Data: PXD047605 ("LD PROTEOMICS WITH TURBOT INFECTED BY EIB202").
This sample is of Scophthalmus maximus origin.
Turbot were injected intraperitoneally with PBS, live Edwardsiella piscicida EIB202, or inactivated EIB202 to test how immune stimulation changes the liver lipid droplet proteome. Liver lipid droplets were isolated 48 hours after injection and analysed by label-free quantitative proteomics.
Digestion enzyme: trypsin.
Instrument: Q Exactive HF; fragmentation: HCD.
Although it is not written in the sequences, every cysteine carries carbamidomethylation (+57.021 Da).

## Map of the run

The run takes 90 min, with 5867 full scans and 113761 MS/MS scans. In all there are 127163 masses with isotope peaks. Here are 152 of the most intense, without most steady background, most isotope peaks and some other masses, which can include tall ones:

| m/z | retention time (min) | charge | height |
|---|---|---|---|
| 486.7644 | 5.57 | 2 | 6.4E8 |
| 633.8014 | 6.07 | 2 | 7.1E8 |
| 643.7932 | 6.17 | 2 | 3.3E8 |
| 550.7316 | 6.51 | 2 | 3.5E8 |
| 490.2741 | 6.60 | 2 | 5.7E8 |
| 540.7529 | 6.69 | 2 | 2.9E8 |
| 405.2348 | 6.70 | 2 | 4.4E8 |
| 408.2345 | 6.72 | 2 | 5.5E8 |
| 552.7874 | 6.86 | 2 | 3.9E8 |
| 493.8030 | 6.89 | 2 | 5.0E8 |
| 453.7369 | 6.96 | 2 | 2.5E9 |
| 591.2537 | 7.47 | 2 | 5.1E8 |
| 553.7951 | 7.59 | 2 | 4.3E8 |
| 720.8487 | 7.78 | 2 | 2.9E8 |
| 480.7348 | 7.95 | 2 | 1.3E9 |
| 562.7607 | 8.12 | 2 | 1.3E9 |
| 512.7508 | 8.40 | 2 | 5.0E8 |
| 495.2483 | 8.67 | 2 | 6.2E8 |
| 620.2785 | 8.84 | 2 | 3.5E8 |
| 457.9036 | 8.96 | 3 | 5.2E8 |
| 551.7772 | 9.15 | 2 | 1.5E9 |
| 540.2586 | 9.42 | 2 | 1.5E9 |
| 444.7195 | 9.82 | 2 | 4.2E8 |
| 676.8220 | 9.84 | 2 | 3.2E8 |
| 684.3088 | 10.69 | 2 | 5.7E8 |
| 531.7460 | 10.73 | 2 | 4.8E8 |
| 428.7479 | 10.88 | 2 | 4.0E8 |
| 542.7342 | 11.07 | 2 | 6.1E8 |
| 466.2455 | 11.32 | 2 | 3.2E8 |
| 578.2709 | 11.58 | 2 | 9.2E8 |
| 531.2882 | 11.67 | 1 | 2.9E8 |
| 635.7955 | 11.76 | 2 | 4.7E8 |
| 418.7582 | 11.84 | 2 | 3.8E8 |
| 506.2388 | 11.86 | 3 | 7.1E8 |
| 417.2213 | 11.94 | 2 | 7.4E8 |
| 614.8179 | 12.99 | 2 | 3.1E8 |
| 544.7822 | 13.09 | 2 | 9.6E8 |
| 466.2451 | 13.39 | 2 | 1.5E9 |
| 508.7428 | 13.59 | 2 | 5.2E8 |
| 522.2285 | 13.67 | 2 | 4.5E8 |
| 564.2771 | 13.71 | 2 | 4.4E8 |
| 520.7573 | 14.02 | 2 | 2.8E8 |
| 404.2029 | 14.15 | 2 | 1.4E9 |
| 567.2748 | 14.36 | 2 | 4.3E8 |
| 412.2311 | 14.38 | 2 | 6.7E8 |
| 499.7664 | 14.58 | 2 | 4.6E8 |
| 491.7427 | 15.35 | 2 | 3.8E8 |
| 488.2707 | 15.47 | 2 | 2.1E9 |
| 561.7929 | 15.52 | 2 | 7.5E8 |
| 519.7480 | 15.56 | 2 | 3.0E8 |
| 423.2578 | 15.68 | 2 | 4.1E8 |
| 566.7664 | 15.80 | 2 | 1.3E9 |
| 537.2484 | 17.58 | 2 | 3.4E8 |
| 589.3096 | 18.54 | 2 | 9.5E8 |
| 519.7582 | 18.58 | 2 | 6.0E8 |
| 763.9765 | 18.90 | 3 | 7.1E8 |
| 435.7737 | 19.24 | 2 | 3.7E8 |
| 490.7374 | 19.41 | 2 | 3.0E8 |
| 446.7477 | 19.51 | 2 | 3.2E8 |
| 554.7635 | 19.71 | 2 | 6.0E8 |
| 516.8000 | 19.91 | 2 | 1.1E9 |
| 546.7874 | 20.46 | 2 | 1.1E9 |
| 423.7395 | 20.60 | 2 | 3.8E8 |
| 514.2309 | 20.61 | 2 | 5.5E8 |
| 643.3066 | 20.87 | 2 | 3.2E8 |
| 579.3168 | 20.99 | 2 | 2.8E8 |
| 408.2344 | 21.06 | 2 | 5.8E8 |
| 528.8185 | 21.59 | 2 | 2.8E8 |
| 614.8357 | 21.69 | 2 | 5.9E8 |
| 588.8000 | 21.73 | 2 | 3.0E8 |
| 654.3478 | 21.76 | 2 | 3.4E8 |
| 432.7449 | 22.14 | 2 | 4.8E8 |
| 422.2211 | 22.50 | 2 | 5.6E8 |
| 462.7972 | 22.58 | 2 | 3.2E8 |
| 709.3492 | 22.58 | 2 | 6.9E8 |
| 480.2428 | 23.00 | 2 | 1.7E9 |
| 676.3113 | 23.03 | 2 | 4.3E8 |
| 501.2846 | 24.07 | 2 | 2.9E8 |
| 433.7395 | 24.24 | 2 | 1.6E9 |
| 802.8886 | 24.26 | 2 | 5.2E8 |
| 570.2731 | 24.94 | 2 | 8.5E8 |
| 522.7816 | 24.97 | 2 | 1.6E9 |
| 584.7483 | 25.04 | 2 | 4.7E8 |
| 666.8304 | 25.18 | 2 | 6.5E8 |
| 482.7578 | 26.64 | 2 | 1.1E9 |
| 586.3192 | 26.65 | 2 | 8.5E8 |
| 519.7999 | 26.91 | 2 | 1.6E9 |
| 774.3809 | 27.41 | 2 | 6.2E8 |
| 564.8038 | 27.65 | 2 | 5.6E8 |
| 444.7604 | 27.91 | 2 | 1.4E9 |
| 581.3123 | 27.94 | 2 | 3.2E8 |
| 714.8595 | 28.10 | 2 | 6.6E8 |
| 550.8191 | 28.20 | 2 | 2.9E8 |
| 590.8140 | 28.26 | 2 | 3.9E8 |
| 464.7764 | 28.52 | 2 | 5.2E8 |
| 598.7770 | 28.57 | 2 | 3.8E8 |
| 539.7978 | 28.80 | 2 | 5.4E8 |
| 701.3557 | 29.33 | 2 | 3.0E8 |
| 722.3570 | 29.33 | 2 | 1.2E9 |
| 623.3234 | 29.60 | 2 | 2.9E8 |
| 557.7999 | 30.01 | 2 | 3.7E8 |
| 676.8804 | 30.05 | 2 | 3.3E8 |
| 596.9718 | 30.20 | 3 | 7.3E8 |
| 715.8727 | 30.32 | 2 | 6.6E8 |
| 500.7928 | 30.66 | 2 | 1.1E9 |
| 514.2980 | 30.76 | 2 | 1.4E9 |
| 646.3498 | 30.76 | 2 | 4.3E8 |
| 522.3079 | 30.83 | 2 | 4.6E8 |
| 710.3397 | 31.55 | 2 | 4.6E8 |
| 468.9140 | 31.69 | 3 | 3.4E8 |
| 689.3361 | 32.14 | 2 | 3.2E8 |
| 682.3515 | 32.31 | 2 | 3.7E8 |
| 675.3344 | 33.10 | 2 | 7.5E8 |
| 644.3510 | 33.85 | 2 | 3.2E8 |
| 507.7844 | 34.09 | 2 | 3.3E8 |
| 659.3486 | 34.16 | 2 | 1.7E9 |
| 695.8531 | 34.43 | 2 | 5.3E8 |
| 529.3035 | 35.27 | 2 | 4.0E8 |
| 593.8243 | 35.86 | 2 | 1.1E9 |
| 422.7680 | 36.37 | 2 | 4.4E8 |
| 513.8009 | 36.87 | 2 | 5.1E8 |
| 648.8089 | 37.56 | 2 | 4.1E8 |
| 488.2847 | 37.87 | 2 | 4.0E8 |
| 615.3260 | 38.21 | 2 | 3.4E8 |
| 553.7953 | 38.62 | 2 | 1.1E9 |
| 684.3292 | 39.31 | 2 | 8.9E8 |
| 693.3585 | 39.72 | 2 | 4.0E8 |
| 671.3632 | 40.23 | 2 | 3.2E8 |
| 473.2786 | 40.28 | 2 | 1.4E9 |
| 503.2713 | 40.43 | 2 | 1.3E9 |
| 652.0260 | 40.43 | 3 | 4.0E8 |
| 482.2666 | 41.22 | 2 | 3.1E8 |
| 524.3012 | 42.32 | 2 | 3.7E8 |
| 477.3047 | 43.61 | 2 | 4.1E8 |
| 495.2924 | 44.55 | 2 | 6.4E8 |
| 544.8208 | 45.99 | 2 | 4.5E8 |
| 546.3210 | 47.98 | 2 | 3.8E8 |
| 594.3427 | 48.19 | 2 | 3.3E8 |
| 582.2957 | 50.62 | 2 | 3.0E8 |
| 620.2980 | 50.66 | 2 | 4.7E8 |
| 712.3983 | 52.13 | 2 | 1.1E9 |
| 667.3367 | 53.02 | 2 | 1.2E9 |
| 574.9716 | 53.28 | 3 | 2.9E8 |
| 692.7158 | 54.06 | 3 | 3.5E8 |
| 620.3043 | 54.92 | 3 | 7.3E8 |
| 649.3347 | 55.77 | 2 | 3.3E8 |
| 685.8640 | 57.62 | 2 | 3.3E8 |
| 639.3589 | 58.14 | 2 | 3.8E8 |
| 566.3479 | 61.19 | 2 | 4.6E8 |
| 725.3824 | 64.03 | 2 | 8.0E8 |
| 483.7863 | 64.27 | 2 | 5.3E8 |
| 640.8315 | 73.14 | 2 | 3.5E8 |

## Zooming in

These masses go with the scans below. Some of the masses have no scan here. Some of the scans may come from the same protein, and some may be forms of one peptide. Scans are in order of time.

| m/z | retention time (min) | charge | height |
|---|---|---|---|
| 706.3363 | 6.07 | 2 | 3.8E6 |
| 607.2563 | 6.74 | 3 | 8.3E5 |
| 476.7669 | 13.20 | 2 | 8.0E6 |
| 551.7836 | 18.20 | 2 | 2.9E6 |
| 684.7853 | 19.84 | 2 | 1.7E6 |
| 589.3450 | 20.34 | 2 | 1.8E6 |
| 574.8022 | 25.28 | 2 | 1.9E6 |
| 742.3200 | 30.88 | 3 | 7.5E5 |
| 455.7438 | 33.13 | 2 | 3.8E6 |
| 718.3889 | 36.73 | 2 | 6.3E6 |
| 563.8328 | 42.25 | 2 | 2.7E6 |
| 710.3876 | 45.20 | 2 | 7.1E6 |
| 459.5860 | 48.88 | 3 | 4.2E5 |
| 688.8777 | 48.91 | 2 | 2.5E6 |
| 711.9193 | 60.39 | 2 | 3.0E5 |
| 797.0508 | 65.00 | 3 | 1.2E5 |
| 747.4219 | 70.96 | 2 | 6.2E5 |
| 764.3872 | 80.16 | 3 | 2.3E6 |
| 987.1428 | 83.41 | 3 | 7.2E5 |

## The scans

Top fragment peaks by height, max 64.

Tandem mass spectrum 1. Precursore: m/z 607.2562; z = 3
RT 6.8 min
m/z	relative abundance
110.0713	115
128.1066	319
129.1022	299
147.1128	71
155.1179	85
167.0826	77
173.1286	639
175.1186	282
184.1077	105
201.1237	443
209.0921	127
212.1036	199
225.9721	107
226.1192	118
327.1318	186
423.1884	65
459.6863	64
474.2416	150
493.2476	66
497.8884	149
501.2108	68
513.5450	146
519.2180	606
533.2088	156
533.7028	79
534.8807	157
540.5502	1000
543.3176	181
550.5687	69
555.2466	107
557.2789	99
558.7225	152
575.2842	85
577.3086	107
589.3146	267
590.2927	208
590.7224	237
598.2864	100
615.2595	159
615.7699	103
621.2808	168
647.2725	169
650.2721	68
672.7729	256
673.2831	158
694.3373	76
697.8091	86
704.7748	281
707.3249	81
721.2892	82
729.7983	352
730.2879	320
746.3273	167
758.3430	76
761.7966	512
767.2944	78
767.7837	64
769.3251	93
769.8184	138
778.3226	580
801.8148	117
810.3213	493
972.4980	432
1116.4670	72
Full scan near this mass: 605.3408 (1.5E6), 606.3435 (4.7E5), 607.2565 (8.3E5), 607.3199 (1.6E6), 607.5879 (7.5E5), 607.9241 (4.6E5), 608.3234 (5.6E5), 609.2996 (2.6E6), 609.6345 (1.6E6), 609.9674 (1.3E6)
Candidate: VTPNDIDM(ox)CHM(ox)NNAR, probability 99%
Source protein: Protein THEM6 (F2P81_000437, A0A6A4TUC1)
Ions assigned:
ion	m/z
y1	175.12
y4	474.24
y5	621.28
y6	758.34
y7++	459.69
y8++	533.21
y9++	590.72
y10++	647.27
y11++	704.77
y12++	761.80
y13++	810.32
y13+++	540.55
b2	201.12
y5-CH4SO	557.28
y6-CH4SO	694.34
y9-CH4SO++	558.72
y10-CH4SO++	615.26
y11-CH4SO++	672.77
y12-CH4SO++	729.80
y13-CH4SO++	778.32
y13-NH3++	801.81
a2	173.13
internal-PND	327.13
H immonium	110.07

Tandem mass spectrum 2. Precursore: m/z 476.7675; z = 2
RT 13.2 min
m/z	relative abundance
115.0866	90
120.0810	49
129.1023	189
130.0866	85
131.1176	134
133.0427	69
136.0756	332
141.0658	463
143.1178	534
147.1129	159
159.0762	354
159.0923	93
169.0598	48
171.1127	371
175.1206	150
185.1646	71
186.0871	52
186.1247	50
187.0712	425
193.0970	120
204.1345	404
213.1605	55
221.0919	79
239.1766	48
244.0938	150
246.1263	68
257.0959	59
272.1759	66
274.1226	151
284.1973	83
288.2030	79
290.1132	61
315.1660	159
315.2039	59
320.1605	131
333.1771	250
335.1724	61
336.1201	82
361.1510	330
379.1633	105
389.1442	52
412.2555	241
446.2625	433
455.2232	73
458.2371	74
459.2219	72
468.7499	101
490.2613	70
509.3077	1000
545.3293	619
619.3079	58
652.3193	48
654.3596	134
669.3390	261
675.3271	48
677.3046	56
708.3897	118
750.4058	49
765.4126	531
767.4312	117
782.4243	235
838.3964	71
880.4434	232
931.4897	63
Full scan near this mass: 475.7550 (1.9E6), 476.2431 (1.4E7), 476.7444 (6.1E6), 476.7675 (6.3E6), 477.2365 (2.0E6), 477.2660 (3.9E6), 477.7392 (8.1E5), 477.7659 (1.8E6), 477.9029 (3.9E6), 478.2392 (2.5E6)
Candidate: AVLCPPPAK, probability 99%
Source protein: small monomeric GTPase (Rac1, B6VB99)
Ions assigned:
ion	m/z
y1	147.11
y3	315.20
y4	412.26
y5	509.31
y6	669.34
y6++	335.17
y7	782.42
b2	171.11
b3	284.20
y1-H2O	129.10
y1-NH3	130.09
a2	143.12
C(cam) immonium	133.04
Likely also present: ADGYVLEGK [z=2] - b2 187.07, y2 204.13, b3 244.09, y3 333.18, y4 446.26, y5 545.33, b6 619.31, y6 708.39, y7 765.41, y8 880.44

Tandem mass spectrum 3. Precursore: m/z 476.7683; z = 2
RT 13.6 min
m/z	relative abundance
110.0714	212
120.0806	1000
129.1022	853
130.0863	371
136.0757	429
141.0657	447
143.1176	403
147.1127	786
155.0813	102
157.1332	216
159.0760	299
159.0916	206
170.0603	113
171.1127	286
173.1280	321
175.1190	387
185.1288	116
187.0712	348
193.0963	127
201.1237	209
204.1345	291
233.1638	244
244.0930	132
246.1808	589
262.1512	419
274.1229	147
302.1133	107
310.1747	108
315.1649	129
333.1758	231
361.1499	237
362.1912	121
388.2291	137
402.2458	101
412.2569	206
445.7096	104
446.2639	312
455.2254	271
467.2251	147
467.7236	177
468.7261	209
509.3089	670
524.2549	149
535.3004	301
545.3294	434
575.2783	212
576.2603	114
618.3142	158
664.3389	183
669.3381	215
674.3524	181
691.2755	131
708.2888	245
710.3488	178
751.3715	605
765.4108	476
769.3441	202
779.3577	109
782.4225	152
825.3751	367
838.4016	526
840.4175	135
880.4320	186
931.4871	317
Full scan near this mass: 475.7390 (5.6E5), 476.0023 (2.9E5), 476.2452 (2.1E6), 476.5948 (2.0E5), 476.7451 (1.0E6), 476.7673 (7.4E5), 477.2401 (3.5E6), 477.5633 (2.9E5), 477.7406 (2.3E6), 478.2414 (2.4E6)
Same precursor as scan 2 and at about the same time. The peaks in common include scan 2's b2, y1, y4, y5, y6 and y7.
Candidate: AVLCPPPAK, probability 98%
Source protein: small monomeric GTPase (Rac1, B6VB99)
Ions assigned:
ion	m/z
y1	147.11
y4	412.26
y5	509.31
y6	669.34
y7	782.42
b2	171.11
y1-H2O	129.10
y1-NH3	130.09
y2-NH3	201.12
a2	143.12
Likely also present: ADGYVLEGK [z=2] - b2 187.07, y2 204.13, b3 244.09, y3 333.18, y4 446.26, y5 545.33, y7 765.41

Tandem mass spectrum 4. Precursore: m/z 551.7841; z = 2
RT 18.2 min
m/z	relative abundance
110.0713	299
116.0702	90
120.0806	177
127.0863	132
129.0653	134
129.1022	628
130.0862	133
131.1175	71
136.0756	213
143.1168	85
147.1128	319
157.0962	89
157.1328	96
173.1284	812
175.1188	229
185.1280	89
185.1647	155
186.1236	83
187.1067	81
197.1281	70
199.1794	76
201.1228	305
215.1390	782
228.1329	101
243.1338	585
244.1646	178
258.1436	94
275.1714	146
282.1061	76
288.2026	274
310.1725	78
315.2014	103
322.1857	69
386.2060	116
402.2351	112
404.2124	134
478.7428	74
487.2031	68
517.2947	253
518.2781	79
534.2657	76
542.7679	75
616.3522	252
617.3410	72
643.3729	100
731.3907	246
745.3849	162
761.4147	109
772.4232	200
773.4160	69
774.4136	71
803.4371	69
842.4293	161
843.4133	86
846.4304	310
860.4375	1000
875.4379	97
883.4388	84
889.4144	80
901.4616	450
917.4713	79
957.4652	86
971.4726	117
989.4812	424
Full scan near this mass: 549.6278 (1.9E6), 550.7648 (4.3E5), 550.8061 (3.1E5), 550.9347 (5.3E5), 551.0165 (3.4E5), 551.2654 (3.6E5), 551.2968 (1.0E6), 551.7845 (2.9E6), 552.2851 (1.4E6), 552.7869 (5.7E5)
Candidate: LEEDVLEQK, probability 99%
Source protein: U3 small nucleolar RNA-interacting protein 2 (RRP9, A0A8D3DHF1)
Ions assigned:
ion	m/z
y1	147.11
y2	275.17
y3	404.21
y4	517.29
y6	731.39
y7	860.44
y8	989.48
b2	243.13
b4	487.20
y1-H2O	129.10
y1-NH3	130.09
y2-NH3	258.14
y3-H2O	386.21
y7-H2O	842.43
y7-NH3	843.41
y8-H2O	971.47
a2	215.14
Likely also present: SLEEQLSAPK [z=2] - b2 201.12, y2 244.16, y3 315.20, y4 402.24, y6 643.37, y7 772.42, y8 901.46

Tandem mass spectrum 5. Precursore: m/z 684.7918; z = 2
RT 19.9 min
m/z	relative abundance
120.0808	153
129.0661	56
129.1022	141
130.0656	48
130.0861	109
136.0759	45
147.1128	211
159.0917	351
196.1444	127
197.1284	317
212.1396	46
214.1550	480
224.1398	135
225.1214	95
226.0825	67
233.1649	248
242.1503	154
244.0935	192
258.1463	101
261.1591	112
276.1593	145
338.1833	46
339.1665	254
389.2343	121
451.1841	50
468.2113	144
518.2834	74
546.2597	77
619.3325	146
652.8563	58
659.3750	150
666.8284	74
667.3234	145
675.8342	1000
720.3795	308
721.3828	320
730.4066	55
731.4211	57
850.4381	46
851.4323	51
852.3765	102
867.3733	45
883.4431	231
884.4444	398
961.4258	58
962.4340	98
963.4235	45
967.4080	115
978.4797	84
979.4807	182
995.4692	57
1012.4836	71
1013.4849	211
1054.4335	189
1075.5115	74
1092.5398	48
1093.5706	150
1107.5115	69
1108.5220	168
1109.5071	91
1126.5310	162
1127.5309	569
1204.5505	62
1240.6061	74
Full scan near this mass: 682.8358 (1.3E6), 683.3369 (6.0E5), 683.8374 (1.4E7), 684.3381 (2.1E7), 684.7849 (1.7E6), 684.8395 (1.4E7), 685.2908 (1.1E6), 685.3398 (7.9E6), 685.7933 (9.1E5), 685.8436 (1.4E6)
Candidate: GAWSDSSEEWSK, probability 85%; another sequence or form, probability 15%
Source protein: Calpain 6 (LOC118301233, A0A8D3E2L8)
Ions assigned:
ion	m/z
y1	147.11
y7	852.38
y8	967.41
y9	1054.43
b2	129.07
y1-H2O	129.10
y1-NH3	130.09
W immonium	159.09

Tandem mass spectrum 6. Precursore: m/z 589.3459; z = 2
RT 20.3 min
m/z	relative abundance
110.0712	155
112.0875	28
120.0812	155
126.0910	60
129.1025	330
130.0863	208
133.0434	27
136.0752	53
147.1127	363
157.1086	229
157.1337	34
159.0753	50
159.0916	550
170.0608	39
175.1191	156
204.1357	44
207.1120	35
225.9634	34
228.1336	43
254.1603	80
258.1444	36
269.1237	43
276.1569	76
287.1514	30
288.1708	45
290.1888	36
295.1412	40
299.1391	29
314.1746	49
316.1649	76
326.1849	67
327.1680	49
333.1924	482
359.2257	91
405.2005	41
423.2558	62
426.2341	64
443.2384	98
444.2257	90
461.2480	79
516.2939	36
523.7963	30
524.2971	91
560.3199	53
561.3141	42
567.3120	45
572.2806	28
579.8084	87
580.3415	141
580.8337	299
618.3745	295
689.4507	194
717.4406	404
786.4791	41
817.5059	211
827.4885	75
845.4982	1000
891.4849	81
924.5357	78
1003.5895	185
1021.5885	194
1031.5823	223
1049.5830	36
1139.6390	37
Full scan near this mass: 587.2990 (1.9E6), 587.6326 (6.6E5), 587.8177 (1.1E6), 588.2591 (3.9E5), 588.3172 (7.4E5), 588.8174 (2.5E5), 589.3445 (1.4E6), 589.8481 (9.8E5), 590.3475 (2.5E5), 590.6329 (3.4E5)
Candidate: RPPPGIVQWK, probability 99%
Source protein: Calpain 6 (LOC118301233, A0A8D3E2L8)
Ions assigned:
ion	m/z
y1	147.11
y2	333.19
y3	461.25
y4	560.32
y7	827.49
y8	924.54
y9	1021.59
b2	254.16
b6	618.37
b7	717.44
b7++	359.23
b8	845.50
b8++	423.26
b9	1031.58
b9++	516.29
y1-H2O	129.10
y1-NH3	130.09
y2-NH3	316.16
y3-H2O	443.24
y3-NH3	444.23
a7	689.45
a8	817.51
a9	1003.59
precursor-H2O++	580.34
precursor-NH3++	580.83
internal-VQ	228.13
R-NH3 immonium	112.09
W immonium	159.09

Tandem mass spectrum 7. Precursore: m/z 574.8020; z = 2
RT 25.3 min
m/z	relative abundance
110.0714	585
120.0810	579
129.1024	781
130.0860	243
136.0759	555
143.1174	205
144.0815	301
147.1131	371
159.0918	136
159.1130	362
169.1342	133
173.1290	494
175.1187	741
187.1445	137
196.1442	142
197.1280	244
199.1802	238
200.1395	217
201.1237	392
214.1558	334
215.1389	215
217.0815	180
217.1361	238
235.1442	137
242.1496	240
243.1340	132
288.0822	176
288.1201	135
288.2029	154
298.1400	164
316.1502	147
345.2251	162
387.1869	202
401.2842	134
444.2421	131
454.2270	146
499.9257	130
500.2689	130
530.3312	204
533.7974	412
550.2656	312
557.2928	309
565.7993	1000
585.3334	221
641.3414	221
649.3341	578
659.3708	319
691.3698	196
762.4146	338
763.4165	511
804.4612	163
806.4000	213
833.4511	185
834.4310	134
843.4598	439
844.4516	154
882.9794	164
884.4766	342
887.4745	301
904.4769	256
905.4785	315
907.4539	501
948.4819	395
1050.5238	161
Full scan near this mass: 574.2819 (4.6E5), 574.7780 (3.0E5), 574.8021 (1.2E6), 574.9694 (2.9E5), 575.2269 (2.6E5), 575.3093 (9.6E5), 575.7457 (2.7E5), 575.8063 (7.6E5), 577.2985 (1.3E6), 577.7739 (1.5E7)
Candidate: VTDAIVLM(ox)DR, probability 99%
Source protein: Uridine 5'-monophosphate synthase (umps, A0A8D2ZWF1)
Ions assigned:
ion	m/z
y1	175.12
y4	550.27
y5	649.33
y6	762.41
y7	833.45
y8	948.48
b2	201.12
b3	316.15
b4	387.19
b5	500.27
y5-CH4SO	585.33
y8-CH4SO	884.48
b3-H2O	298.14
a2	173.13
precursor-H2O++	565.80
internal-TDA	288.12

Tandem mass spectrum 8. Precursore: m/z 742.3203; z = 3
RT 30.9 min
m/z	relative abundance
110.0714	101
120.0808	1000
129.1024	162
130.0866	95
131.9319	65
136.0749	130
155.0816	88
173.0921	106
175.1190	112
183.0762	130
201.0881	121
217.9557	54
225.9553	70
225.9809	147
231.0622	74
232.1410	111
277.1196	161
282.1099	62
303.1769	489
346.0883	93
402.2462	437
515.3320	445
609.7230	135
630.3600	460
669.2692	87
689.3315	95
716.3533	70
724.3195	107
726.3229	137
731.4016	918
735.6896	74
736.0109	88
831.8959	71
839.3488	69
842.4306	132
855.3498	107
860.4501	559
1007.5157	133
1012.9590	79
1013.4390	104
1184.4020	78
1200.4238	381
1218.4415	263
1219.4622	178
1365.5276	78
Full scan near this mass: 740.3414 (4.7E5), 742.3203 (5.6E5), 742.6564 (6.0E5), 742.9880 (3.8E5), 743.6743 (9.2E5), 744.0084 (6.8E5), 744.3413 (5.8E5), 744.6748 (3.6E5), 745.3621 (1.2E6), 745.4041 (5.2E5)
Candidate: EADDNKAEDDDFETDLVAGR, probability 99%
Source protein: U3 small nucleolar RNA-interacting protein 2 (RRP9, A0A8D3DHF1)
Ions assigned:
ion	m/z
y1	175.12
y2	232.14
y3	303.18
y4	402.25
y5	515.33
y6	630.36
y7	731.40
y8	860.45
y9	1007.52
b2	201.09
b11	1218.44
b11++	609.72
b12	1365.53
y8-H2O	842.43
y15-H2O++	831.90
b2-H2O	183.08
b8-H2O	855.35
b11-H2O	1200.42
a2	173.09
internal-DD	231.06
internal-FE	277.12
internal-DDD	346.09
F immonium	120.08

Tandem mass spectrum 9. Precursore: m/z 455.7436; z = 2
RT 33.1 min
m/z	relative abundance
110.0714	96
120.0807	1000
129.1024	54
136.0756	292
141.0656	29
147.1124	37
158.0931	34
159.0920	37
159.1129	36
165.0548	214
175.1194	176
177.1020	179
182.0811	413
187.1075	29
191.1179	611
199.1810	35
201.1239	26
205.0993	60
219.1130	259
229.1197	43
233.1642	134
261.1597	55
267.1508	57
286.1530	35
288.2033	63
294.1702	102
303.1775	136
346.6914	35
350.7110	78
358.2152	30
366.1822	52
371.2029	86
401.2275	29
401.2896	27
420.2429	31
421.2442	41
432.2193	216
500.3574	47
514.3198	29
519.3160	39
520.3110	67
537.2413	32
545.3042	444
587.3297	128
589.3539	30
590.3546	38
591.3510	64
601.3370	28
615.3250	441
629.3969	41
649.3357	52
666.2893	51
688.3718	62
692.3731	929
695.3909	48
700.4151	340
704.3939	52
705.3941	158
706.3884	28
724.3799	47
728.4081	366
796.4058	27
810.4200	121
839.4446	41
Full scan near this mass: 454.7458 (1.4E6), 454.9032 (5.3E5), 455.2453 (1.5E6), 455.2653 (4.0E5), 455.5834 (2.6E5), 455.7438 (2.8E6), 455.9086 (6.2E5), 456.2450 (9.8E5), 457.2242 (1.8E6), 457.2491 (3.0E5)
Candidate: AFFLEQR, probability 99%
Source protein: Protein THEM6 (F2P81_000437, A0A6A4TUC1)
Ions assigned:
ion	m/z
y1	175.12
y2	303.18
y3	432.22
y4	545.30
y5	692.37
y5++	346.69
y6	839.44
b2	219.11
b3	366.18
y1-NH3	158.09
y2-NH3	286.15
a2	191.12
internal-FL-CO	233.16
internal-FL	261.16
F immonium	120.08

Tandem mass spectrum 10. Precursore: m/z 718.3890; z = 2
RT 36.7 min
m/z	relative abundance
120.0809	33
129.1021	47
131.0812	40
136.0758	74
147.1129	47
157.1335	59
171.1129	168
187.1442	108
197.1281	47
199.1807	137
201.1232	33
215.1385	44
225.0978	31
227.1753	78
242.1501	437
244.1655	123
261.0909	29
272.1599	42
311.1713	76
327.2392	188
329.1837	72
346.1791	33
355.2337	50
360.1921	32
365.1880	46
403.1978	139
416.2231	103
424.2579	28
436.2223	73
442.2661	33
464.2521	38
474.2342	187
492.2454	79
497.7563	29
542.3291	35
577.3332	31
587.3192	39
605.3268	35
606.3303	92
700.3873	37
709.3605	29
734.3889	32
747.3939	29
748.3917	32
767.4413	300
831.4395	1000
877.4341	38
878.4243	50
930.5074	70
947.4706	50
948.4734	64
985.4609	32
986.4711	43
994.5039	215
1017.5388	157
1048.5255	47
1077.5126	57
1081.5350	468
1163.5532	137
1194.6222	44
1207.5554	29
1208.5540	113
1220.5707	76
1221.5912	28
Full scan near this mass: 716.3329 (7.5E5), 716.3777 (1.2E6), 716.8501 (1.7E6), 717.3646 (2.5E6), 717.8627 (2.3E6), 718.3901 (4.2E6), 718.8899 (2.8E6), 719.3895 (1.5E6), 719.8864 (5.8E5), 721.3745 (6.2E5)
Candidate: LGAISYPQGLAM(ox)AK, probability 90%
Source protein: small monomeric GTPase (Rac1, B6VB99)
Ions assigned:
ion	m/z
y1	147.11
y3	365.19
y4	436.22
y6	606.33
y7	734.39
y8	831.44
y8++	416.22
y9	994.50
y9++	497.76
y10	1081.54
y11	1194.62
b2	171.11
b3	242.15
b4	355.23
b5	442.27
b6	605.33
y1-H2O	129.10
y2-NH3	201.12
y6-CH4SO	542.33
y8-CH4SO	767.44
y9-CH4SO	930.51
y10-CH4SO	1017.54
b5-H2O	424.26
b6-H2O	587.32
a4	327.24
a6	577.33
internal-AIS	272.16
internal-GAIS	329.18
internal-LAM(ox)A	403.20
Y immonium	136.08

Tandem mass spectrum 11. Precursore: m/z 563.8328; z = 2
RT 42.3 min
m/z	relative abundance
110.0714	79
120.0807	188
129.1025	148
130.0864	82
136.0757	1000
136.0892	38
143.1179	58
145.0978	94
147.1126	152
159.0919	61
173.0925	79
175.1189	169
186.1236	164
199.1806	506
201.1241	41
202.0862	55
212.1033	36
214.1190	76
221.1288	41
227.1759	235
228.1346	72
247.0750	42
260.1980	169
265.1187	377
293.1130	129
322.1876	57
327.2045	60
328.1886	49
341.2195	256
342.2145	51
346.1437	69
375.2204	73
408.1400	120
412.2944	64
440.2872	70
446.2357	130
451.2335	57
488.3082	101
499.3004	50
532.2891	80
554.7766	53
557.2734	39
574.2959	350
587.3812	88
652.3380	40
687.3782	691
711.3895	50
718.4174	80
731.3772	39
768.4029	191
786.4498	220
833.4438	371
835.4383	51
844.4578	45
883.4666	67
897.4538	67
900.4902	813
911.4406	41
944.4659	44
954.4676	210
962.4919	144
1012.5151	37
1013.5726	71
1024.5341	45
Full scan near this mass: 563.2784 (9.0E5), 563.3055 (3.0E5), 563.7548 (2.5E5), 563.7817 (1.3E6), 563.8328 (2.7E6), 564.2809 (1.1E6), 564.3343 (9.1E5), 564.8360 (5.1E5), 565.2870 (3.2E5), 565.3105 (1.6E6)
Candidate: LLNVLQAAER, probability 99%
Source protein: Uridine 5'-monophosphate synthase (umps, A0A8D2ZWF1)
Ions assigned:
ion	m/z
y1	175.12
y4	446.24
y5	574.30
y6	687.38
y7	786.45
y8	900.49
y9	1013.57
b2	227.18
b3	341.22
b4	440.29
y5-NH3	557.27
y8-NH3	883.47
a2	199.18
a4	412.29
internal-LNV	327.20
Likely also present: YEDMVLDLK [z=2] - y1 147.11, y2 260.20, b2 293.11, b3 408.14, y4 488.31, y5 587.38, y6 718.42, y7 833.44, y8 962.49

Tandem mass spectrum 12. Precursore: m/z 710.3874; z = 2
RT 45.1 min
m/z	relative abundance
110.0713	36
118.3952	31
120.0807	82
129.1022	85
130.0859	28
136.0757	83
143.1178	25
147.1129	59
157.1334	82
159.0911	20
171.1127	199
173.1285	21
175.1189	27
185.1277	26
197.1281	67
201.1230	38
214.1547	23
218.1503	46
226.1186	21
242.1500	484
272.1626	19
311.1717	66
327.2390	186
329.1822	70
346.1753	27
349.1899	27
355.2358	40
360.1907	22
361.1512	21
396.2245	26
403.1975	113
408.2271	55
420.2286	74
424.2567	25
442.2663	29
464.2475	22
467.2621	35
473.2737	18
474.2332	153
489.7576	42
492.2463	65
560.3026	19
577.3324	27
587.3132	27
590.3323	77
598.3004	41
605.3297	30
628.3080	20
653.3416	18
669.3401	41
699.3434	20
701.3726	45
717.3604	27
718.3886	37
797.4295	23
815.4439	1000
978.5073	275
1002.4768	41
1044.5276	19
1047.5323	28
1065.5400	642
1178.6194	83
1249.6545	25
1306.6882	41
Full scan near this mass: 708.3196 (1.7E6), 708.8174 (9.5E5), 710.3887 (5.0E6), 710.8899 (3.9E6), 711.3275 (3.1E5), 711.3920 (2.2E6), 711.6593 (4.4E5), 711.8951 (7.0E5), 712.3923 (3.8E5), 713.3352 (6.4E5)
Against scan 10, this peptide measures about 16.00 Da lighter. Recurring here: that scan's b2, b3, b4, b5, b6 and y1. Moved by the same mass: scan 10's y3 to 349.19, y4 to 420.23, y6 to 590.33, y7 to 718.39, y8 to 815.44.
Candidate: LGAISYPQGLAMAK, probability 99%
Source protein: small monomeric GTPase (Rac1, B6VB99)
Ions assigned:
ion	m/z
y1	147.11
y2	218.15
y3	349.19
y4	420.23
y6	590.33
y7	718.39
y8	815.44
y8++	408.23
y9	978.51
y9++	489.76
y10	1065.54
y11	1178.62
y12	1249.65
y13	1306.69
b2	171.11
b3	242.15
b4	355.24
b5	442.27
b6	605.33
y1-H2O	129.10
y1-NH3	130.09
y2-NH3	201.12
y4-NH3	403.20
y10-H2O	1047.53
b5-H2O	424.26
b6-H2O	587.31
a2	143.12
a3	214.15
a4	327.24
a6	577.33
internal-AI-CO	157.13
internal-AI	185.13
internal-PQ	226.12
internal-AIS	272.16
internal-GAIS	329.18
internal-PQGL	396.22
internal-PQGLA	467.26
internal-PQGLAM	598.30
Y immonium	136.08

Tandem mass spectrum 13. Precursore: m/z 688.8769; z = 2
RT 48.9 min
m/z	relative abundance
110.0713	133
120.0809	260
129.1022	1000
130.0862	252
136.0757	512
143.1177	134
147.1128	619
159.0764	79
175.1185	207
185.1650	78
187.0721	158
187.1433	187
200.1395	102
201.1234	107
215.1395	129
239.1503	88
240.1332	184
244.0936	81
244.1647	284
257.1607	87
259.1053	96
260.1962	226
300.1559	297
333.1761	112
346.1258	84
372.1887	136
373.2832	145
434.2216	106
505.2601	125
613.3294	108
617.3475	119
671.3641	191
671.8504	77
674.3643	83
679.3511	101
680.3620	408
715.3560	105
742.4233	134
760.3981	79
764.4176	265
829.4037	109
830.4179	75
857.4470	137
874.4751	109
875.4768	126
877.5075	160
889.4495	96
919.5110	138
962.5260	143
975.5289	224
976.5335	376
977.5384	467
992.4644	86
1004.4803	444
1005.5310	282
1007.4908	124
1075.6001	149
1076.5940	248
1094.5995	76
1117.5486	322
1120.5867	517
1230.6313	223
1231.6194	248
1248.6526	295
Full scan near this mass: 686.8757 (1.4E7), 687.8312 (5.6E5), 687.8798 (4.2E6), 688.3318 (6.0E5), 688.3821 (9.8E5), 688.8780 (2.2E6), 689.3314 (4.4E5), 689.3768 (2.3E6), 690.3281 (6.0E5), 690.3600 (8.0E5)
Candidate: KQDQLFEDLLK, probability 99%
Source protein: Calpain 6 (LOC118301233, A0A8D3E2L8)
Ions assigned:
ion	m/z
y1	147.11
y2	260.20
y3	373.28
y5	617.35
y6	764.42
y7	877.51
y9	1120.59
y10	1248.65
b2	257.16
b3	372.19
b5	613.33
b6	760.40
b7	889.45
b8	1004.48
b9	1117.55
b10	1230.63
y1-H2O	129.10
y1-NH3	130.09
y10-NH3	1231.62
b2-H2O	239.15
b2-NH3	240.13
precursor-NH3++	680.36
internal-QD	244.09
F immonium	120.08

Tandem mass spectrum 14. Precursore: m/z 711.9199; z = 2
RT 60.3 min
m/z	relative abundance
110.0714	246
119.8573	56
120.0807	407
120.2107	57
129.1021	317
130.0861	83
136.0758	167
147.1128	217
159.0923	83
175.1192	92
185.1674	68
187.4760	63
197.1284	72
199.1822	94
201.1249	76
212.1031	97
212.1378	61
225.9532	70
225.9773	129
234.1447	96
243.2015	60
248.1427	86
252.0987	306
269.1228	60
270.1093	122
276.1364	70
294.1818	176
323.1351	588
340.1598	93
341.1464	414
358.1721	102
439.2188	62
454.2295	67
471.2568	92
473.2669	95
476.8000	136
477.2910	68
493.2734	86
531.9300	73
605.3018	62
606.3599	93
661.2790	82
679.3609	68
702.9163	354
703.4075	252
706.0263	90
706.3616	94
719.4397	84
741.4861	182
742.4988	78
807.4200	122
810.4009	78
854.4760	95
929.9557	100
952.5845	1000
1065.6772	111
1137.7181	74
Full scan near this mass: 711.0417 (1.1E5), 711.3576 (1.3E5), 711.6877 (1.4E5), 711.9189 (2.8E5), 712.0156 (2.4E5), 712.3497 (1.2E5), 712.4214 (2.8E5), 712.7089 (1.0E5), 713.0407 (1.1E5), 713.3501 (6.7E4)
Candidate: none found

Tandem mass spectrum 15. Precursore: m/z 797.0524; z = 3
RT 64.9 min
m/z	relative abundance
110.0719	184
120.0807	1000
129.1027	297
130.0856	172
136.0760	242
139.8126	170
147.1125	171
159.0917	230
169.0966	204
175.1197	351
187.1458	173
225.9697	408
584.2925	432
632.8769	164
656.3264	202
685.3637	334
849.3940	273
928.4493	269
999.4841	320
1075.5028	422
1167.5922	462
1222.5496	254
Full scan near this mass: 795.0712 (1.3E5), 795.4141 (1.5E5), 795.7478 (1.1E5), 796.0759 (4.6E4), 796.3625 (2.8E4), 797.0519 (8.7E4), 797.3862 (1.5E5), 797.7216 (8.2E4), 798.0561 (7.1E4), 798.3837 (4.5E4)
Candidate: DKTLFEDPEFPAANESLYFR, probability 90%
Source protein: Calpain 6 (LOC118301233, A0A8D3E2L8)
Ions assigned:
ion	m/z
y1	175.12
y5	685.36
y7	928.45
y8	999.48
y10	1167.59
y10++	584.29
b7	849.39
b9	1075.50
b10	1222.55
internal-PA	169.10
F immonium	120.08
Y immonium	136.08

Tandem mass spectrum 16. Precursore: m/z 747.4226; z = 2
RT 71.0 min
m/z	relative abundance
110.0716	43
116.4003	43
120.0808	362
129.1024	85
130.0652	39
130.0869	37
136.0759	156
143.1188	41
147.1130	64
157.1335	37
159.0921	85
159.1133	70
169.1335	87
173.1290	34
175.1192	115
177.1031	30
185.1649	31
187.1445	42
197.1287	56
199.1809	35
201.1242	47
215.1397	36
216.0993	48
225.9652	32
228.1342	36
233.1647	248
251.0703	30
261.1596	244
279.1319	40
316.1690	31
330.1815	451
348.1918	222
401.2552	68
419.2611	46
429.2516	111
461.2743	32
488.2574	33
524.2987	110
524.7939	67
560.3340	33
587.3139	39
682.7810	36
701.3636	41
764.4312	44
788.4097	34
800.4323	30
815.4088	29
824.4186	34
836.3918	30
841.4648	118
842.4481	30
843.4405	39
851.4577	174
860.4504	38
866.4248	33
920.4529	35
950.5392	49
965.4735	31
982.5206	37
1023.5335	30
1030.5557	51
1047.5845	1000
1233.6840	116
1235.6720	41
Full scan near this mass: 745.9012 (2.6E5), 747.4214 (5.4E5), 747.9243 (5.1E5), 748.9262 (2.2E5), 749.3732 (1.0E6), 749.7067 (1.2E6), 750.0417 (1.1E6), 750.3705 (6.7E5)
Candidate: LFSVPVSGFVNSLK, probability 99%
Source protein: U3 small nucleolar RNA-interacting protein 2 (RRP9, A0A8D3DHF1)
Ions assigned:
ion	m/z
y1	147.11
y4	461.27
y5	560.33
y7	764.43
y8	851.46
y9	950.54
y10	1047.58
y10++	524.30
y12	1233.68
b2	261.16
b3	348.19
y1-H2O	129.10
y1-NH3	130.09
y10-NH3	1030.56
b3-H2O	330.18
b4-H2O	429.25
a2	233.16
internal-VP-CO	169.13
internal-SL-CO	173.13
internal-VP	197.13
internal-SL	201.12
F immonium	120.08

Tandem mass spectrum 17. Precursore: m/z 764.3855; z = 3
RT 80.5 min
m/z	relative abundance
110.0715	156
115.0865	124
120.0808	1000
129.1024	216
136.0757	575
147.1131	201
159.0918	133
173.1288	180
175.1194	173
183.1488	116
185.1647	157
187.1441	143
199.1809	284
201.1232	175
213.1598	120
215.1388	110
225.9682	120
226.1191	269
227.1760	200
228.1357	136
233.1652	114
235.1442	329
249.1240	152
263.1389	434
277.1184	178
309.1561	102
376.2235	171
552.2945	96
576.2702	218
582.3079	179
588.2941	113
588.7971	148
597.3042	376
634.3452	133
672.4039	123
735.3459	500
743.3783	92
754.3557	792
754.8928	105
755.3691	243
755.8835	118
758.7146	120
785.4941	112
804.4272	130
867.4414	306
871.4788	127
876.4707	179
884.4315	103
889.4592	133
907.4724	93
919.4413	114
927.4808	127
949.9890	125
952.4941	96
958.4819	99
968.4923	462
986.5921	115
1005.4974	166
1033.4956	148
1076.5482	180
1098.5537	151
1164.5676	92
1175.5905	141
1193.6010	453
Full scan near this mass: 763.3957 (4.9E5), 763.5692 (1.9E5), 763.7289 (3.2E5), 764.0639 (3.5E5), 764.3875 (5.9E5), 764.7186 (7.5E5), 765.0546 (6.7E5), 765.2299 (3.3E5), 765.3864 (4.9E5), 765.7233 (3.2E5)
Candidate: YVIFPTTFEPQTLGDYMIR, probability 99%
Source protein: Calpain 6 (LOC118301233, A0A8D3E2L8)
Ions assigned:
ion	m/z
y1	175.12
y4	582.31
y6	754.36
y7	867.44
y8	968.49
y10	1193.60
y10++	597.30
b2	263.14
b3	376.22
b9	1098.55
y10-H2O	1175.59
y10-H2O++	588.29
y10-NH3++	588.80
b7-H2O	804.43
a2	235.14
precursor-NH3+++	758.71
internal-VI-CO	185.16
internal-TL-CO	187.14
internal-VI	213.16
internal-TL	215.14
internal-PQ	226.12
internal-TF	249.12
internal-FE	277.12
internal-PTTFE	576.27
F immonium	120.08
Y immonium	136.08

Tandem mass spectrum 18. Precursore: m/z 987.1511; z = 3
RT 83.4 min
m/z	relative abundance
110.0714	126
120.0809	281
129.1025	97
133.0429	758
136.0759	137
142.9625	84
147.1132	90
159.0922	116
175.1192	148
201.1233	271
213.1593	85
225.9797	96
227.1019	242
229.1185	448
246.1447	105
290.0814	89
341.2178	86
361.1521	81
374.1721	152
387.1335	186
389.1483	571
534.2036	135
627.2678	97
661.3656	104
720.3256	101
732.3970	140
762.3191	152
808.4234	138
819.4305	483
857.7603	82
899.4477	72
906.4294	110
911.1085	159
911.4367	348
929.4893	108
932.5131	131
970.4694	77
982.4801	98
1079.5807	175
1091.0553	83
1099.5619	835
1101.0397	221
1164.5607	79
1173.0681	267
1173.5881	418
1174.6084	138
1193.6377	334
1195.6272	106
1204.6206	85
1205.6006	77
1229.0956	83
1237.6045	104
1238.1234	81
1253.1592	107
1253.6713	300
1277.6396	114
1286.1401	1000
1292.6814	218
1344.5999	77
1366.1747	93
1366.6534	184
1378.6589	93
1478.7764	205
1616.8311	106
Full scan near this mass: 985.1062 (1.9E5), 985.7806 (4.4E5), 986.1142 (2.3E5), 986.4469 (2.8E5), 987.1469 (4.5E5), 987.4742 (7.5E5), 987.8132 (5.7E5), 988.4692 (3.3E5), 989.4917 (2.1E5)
Candidate: VECPEFPEDLQHWVNFISASSQALR, probability 90%
Source protein: Protein THEM6 (F2P81_000437, A0A6A4TUC1)
Ions assigned:
ion	m/z
y1	175.12
y6	661.37
y7	732.40
y8	819.43
y9	932.51
y10	1079.58
y11	1193.64
y12	1292.68
y13	1478.78
y14++	808.42
y19++	1099.56
y20++	1173.07
y21++	1237.60
y22++	1286.14
y22+++	857.76
y23++	1366.17
y23+++	911.11
b2	229.12
b3	389.15
b6	762.32
b11	1344.60
y19-NH3++	1091.06
y20-NH3++	1164.56
y21-NH3++	1229.10
y22-NH3++	1277.64
a2	201.12
a3	361.15
internal-PE	227.10
internal-EC	290.08
internal-PEF	374.17
internal-ECP	387.13
internal-CPEF	534.20
H immonium	110.07
F immonium	120.08
C(cam) immonium	133.04
W immonium	159.09
y23+++ isotope	911.44

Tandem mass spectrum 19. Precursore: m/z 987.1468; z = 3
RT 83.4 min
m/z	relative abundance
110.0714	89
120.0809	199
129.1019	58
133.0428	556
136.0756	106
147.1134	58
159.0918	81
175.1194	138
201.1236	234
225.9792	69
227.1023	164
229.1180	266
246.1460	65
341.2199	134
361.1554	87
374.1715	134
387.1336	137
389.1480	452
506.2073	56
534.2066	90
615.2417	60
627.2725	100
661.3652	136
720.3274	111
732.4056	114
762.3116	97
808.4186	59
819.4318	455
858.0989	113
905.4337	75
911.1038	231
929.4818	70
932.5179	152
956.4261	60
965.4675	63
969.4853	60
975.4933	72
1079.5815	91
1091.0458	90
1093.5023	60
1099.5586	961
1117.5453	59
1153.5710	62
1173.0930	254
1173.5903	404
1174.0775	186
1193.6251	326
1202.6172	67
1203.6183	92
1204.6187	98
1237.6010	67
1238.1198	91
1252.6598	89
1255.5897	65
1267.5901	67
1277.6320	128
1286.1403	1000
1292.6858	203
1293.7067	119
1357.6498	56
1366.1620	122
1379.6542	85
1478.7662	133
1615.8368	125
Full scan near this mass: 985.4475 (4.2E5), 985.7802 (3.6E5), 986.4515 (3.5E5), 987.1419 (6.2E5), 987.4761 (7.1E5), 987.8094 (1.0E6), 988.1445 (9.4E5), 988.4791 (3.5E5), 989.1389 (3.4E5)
The same precursor as scan 18 and at about the same time. Recurring here: scan 18's y13, y14++, y19++, y20++, y21++, y22++, y23++ and y23+++.
Candidate: VECPEFPEDLQHWVNFISASSQALR, probability 90%
Source protein: Protein THEM6 (F2P81_000437, A0A6A4TUC1)
Ions assigned:
ion	m/z
y1	175.12
y6	661.37
y7	732.41
y8	819.43
y9	932.52
y10	1079.58
y11	1193.63
y12	1292.69
y13	1478.77
y14	1615.84
y14++	808.42
y19++	1099.56
y20++	1173.09
y21++	1237.60
y22++	1286.14
y23++	1366.16
y23+++	911.10
b2	229.12
b3	389.15
b5	615.24
b6	762.31
y19-NH3++	1091.05
y22-NH3++	1277.63
y23-NH3++	1357.65
a2	201.12
a3	361.16
internal-PE	227.10
internal-PEF	374.17
internal-ECP	387.13
internal-PEDLQH	720.33
H immonium	110.07
F immonium	120.08
C(cam) immonium	133.04
W immonium	159.09
y20++ isotope	1173.59

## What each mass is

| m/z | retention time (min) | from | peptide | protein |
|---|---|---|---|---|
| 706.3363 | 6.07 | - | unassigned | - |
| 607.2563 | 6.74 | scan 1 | VTPNDIDM(ox)CHM(ox)NNAR | Protein THEM6 (A0A6A4TUC1) |
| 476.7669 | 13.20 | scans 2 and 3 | AVLCPPPAK | Rac1 |
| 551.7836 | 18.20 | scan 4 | LEEDVLEQK | RRP9 |
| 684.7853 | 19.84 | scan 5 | GAWSDSSEEWSK | Calpain 6 (A0A8D3E2L8) |
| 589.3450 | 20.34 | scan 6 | RPPPGIVQWK | Calpain 6 (A0A8D3E2L8) |
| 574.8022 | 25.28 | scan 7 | VTDAIVLM(ox)DR | umps |
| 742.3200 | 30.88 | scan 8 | EADDNKAEDDDFETDLVAGR | RRP9 |
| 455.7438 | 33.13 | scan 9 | AFFLEQR | Protein THEM6 (A0A6A4TUC1) |
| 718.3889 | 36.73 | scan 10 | LGAISYPQGLAM(ox)AK | Rac1 |
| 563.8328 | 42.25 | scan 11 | LLNVLQAAER | umps |
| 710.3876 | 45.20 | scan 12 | LGAISYPQGLAMAK | Rac1 |
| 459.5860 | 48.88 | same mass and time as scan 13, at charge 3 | KQDQLFEDLLK | Calpain 6 (A0A8D3E2L8) |
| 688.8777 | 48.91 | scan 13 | KQDQLFEDLLK | Calpain 6 (A0A8D3E2L8) |
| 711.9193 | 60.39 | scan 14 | unassigned | - |
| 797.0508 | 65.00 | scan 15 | DKTLFEDPEFPAANESLYFR | Calpain 6 (A0A8D3E2L8) |
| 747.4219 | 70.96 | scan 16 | LFSVPVSGFVNSLK | RRP9 |
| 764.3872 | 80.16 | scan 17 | YVIFPTTFEPQTLGDYMIR | Calpain 6 (A0A8D3E2L8) |
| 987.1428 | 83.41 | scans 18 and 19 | VECPEFPEDLQHWVNFISASSQALR | Protein THEM6 (A0A6A4TUC1) |

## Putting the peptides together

- Scans 1, 9, 18 and 19: 3 peptides of Protein THEM6 (F2P81_000437, A0A6A4TUC1). These scans cover residues 1220-1234, 1295-1301 and 1337-1361 of its 1371 residues.
- Scans 2, 3, 10 and 12: 2 peptides of small monomeric GTPase (Rac1, B6VB99). These scans cover residues 134-147 and 175-183 of its 192 residues.
- Scans 4, 8 and 16: 3 peptides of U3 small nucleolar RNA-interacting protein 2 (RRP9, A0A8D3DHF1). These scans cover residues 102-130 and 425-438 of its 488 residues.
- Scans 5, 6, 13, 15 and 17: 5 peptides of Calpain 6 (LOC118301233, A0A8D3E2L8). These scans cover residues 62-91, 249-259, 327-338 and 504-522 of its 680 residues.
- Scans 7 and 11: 2 peptides of Uridine 5'-monophosphate synthase (umps, A0A8D2ZWF1). These scans cover residues 147-156 and 180-189 of its 487 residues.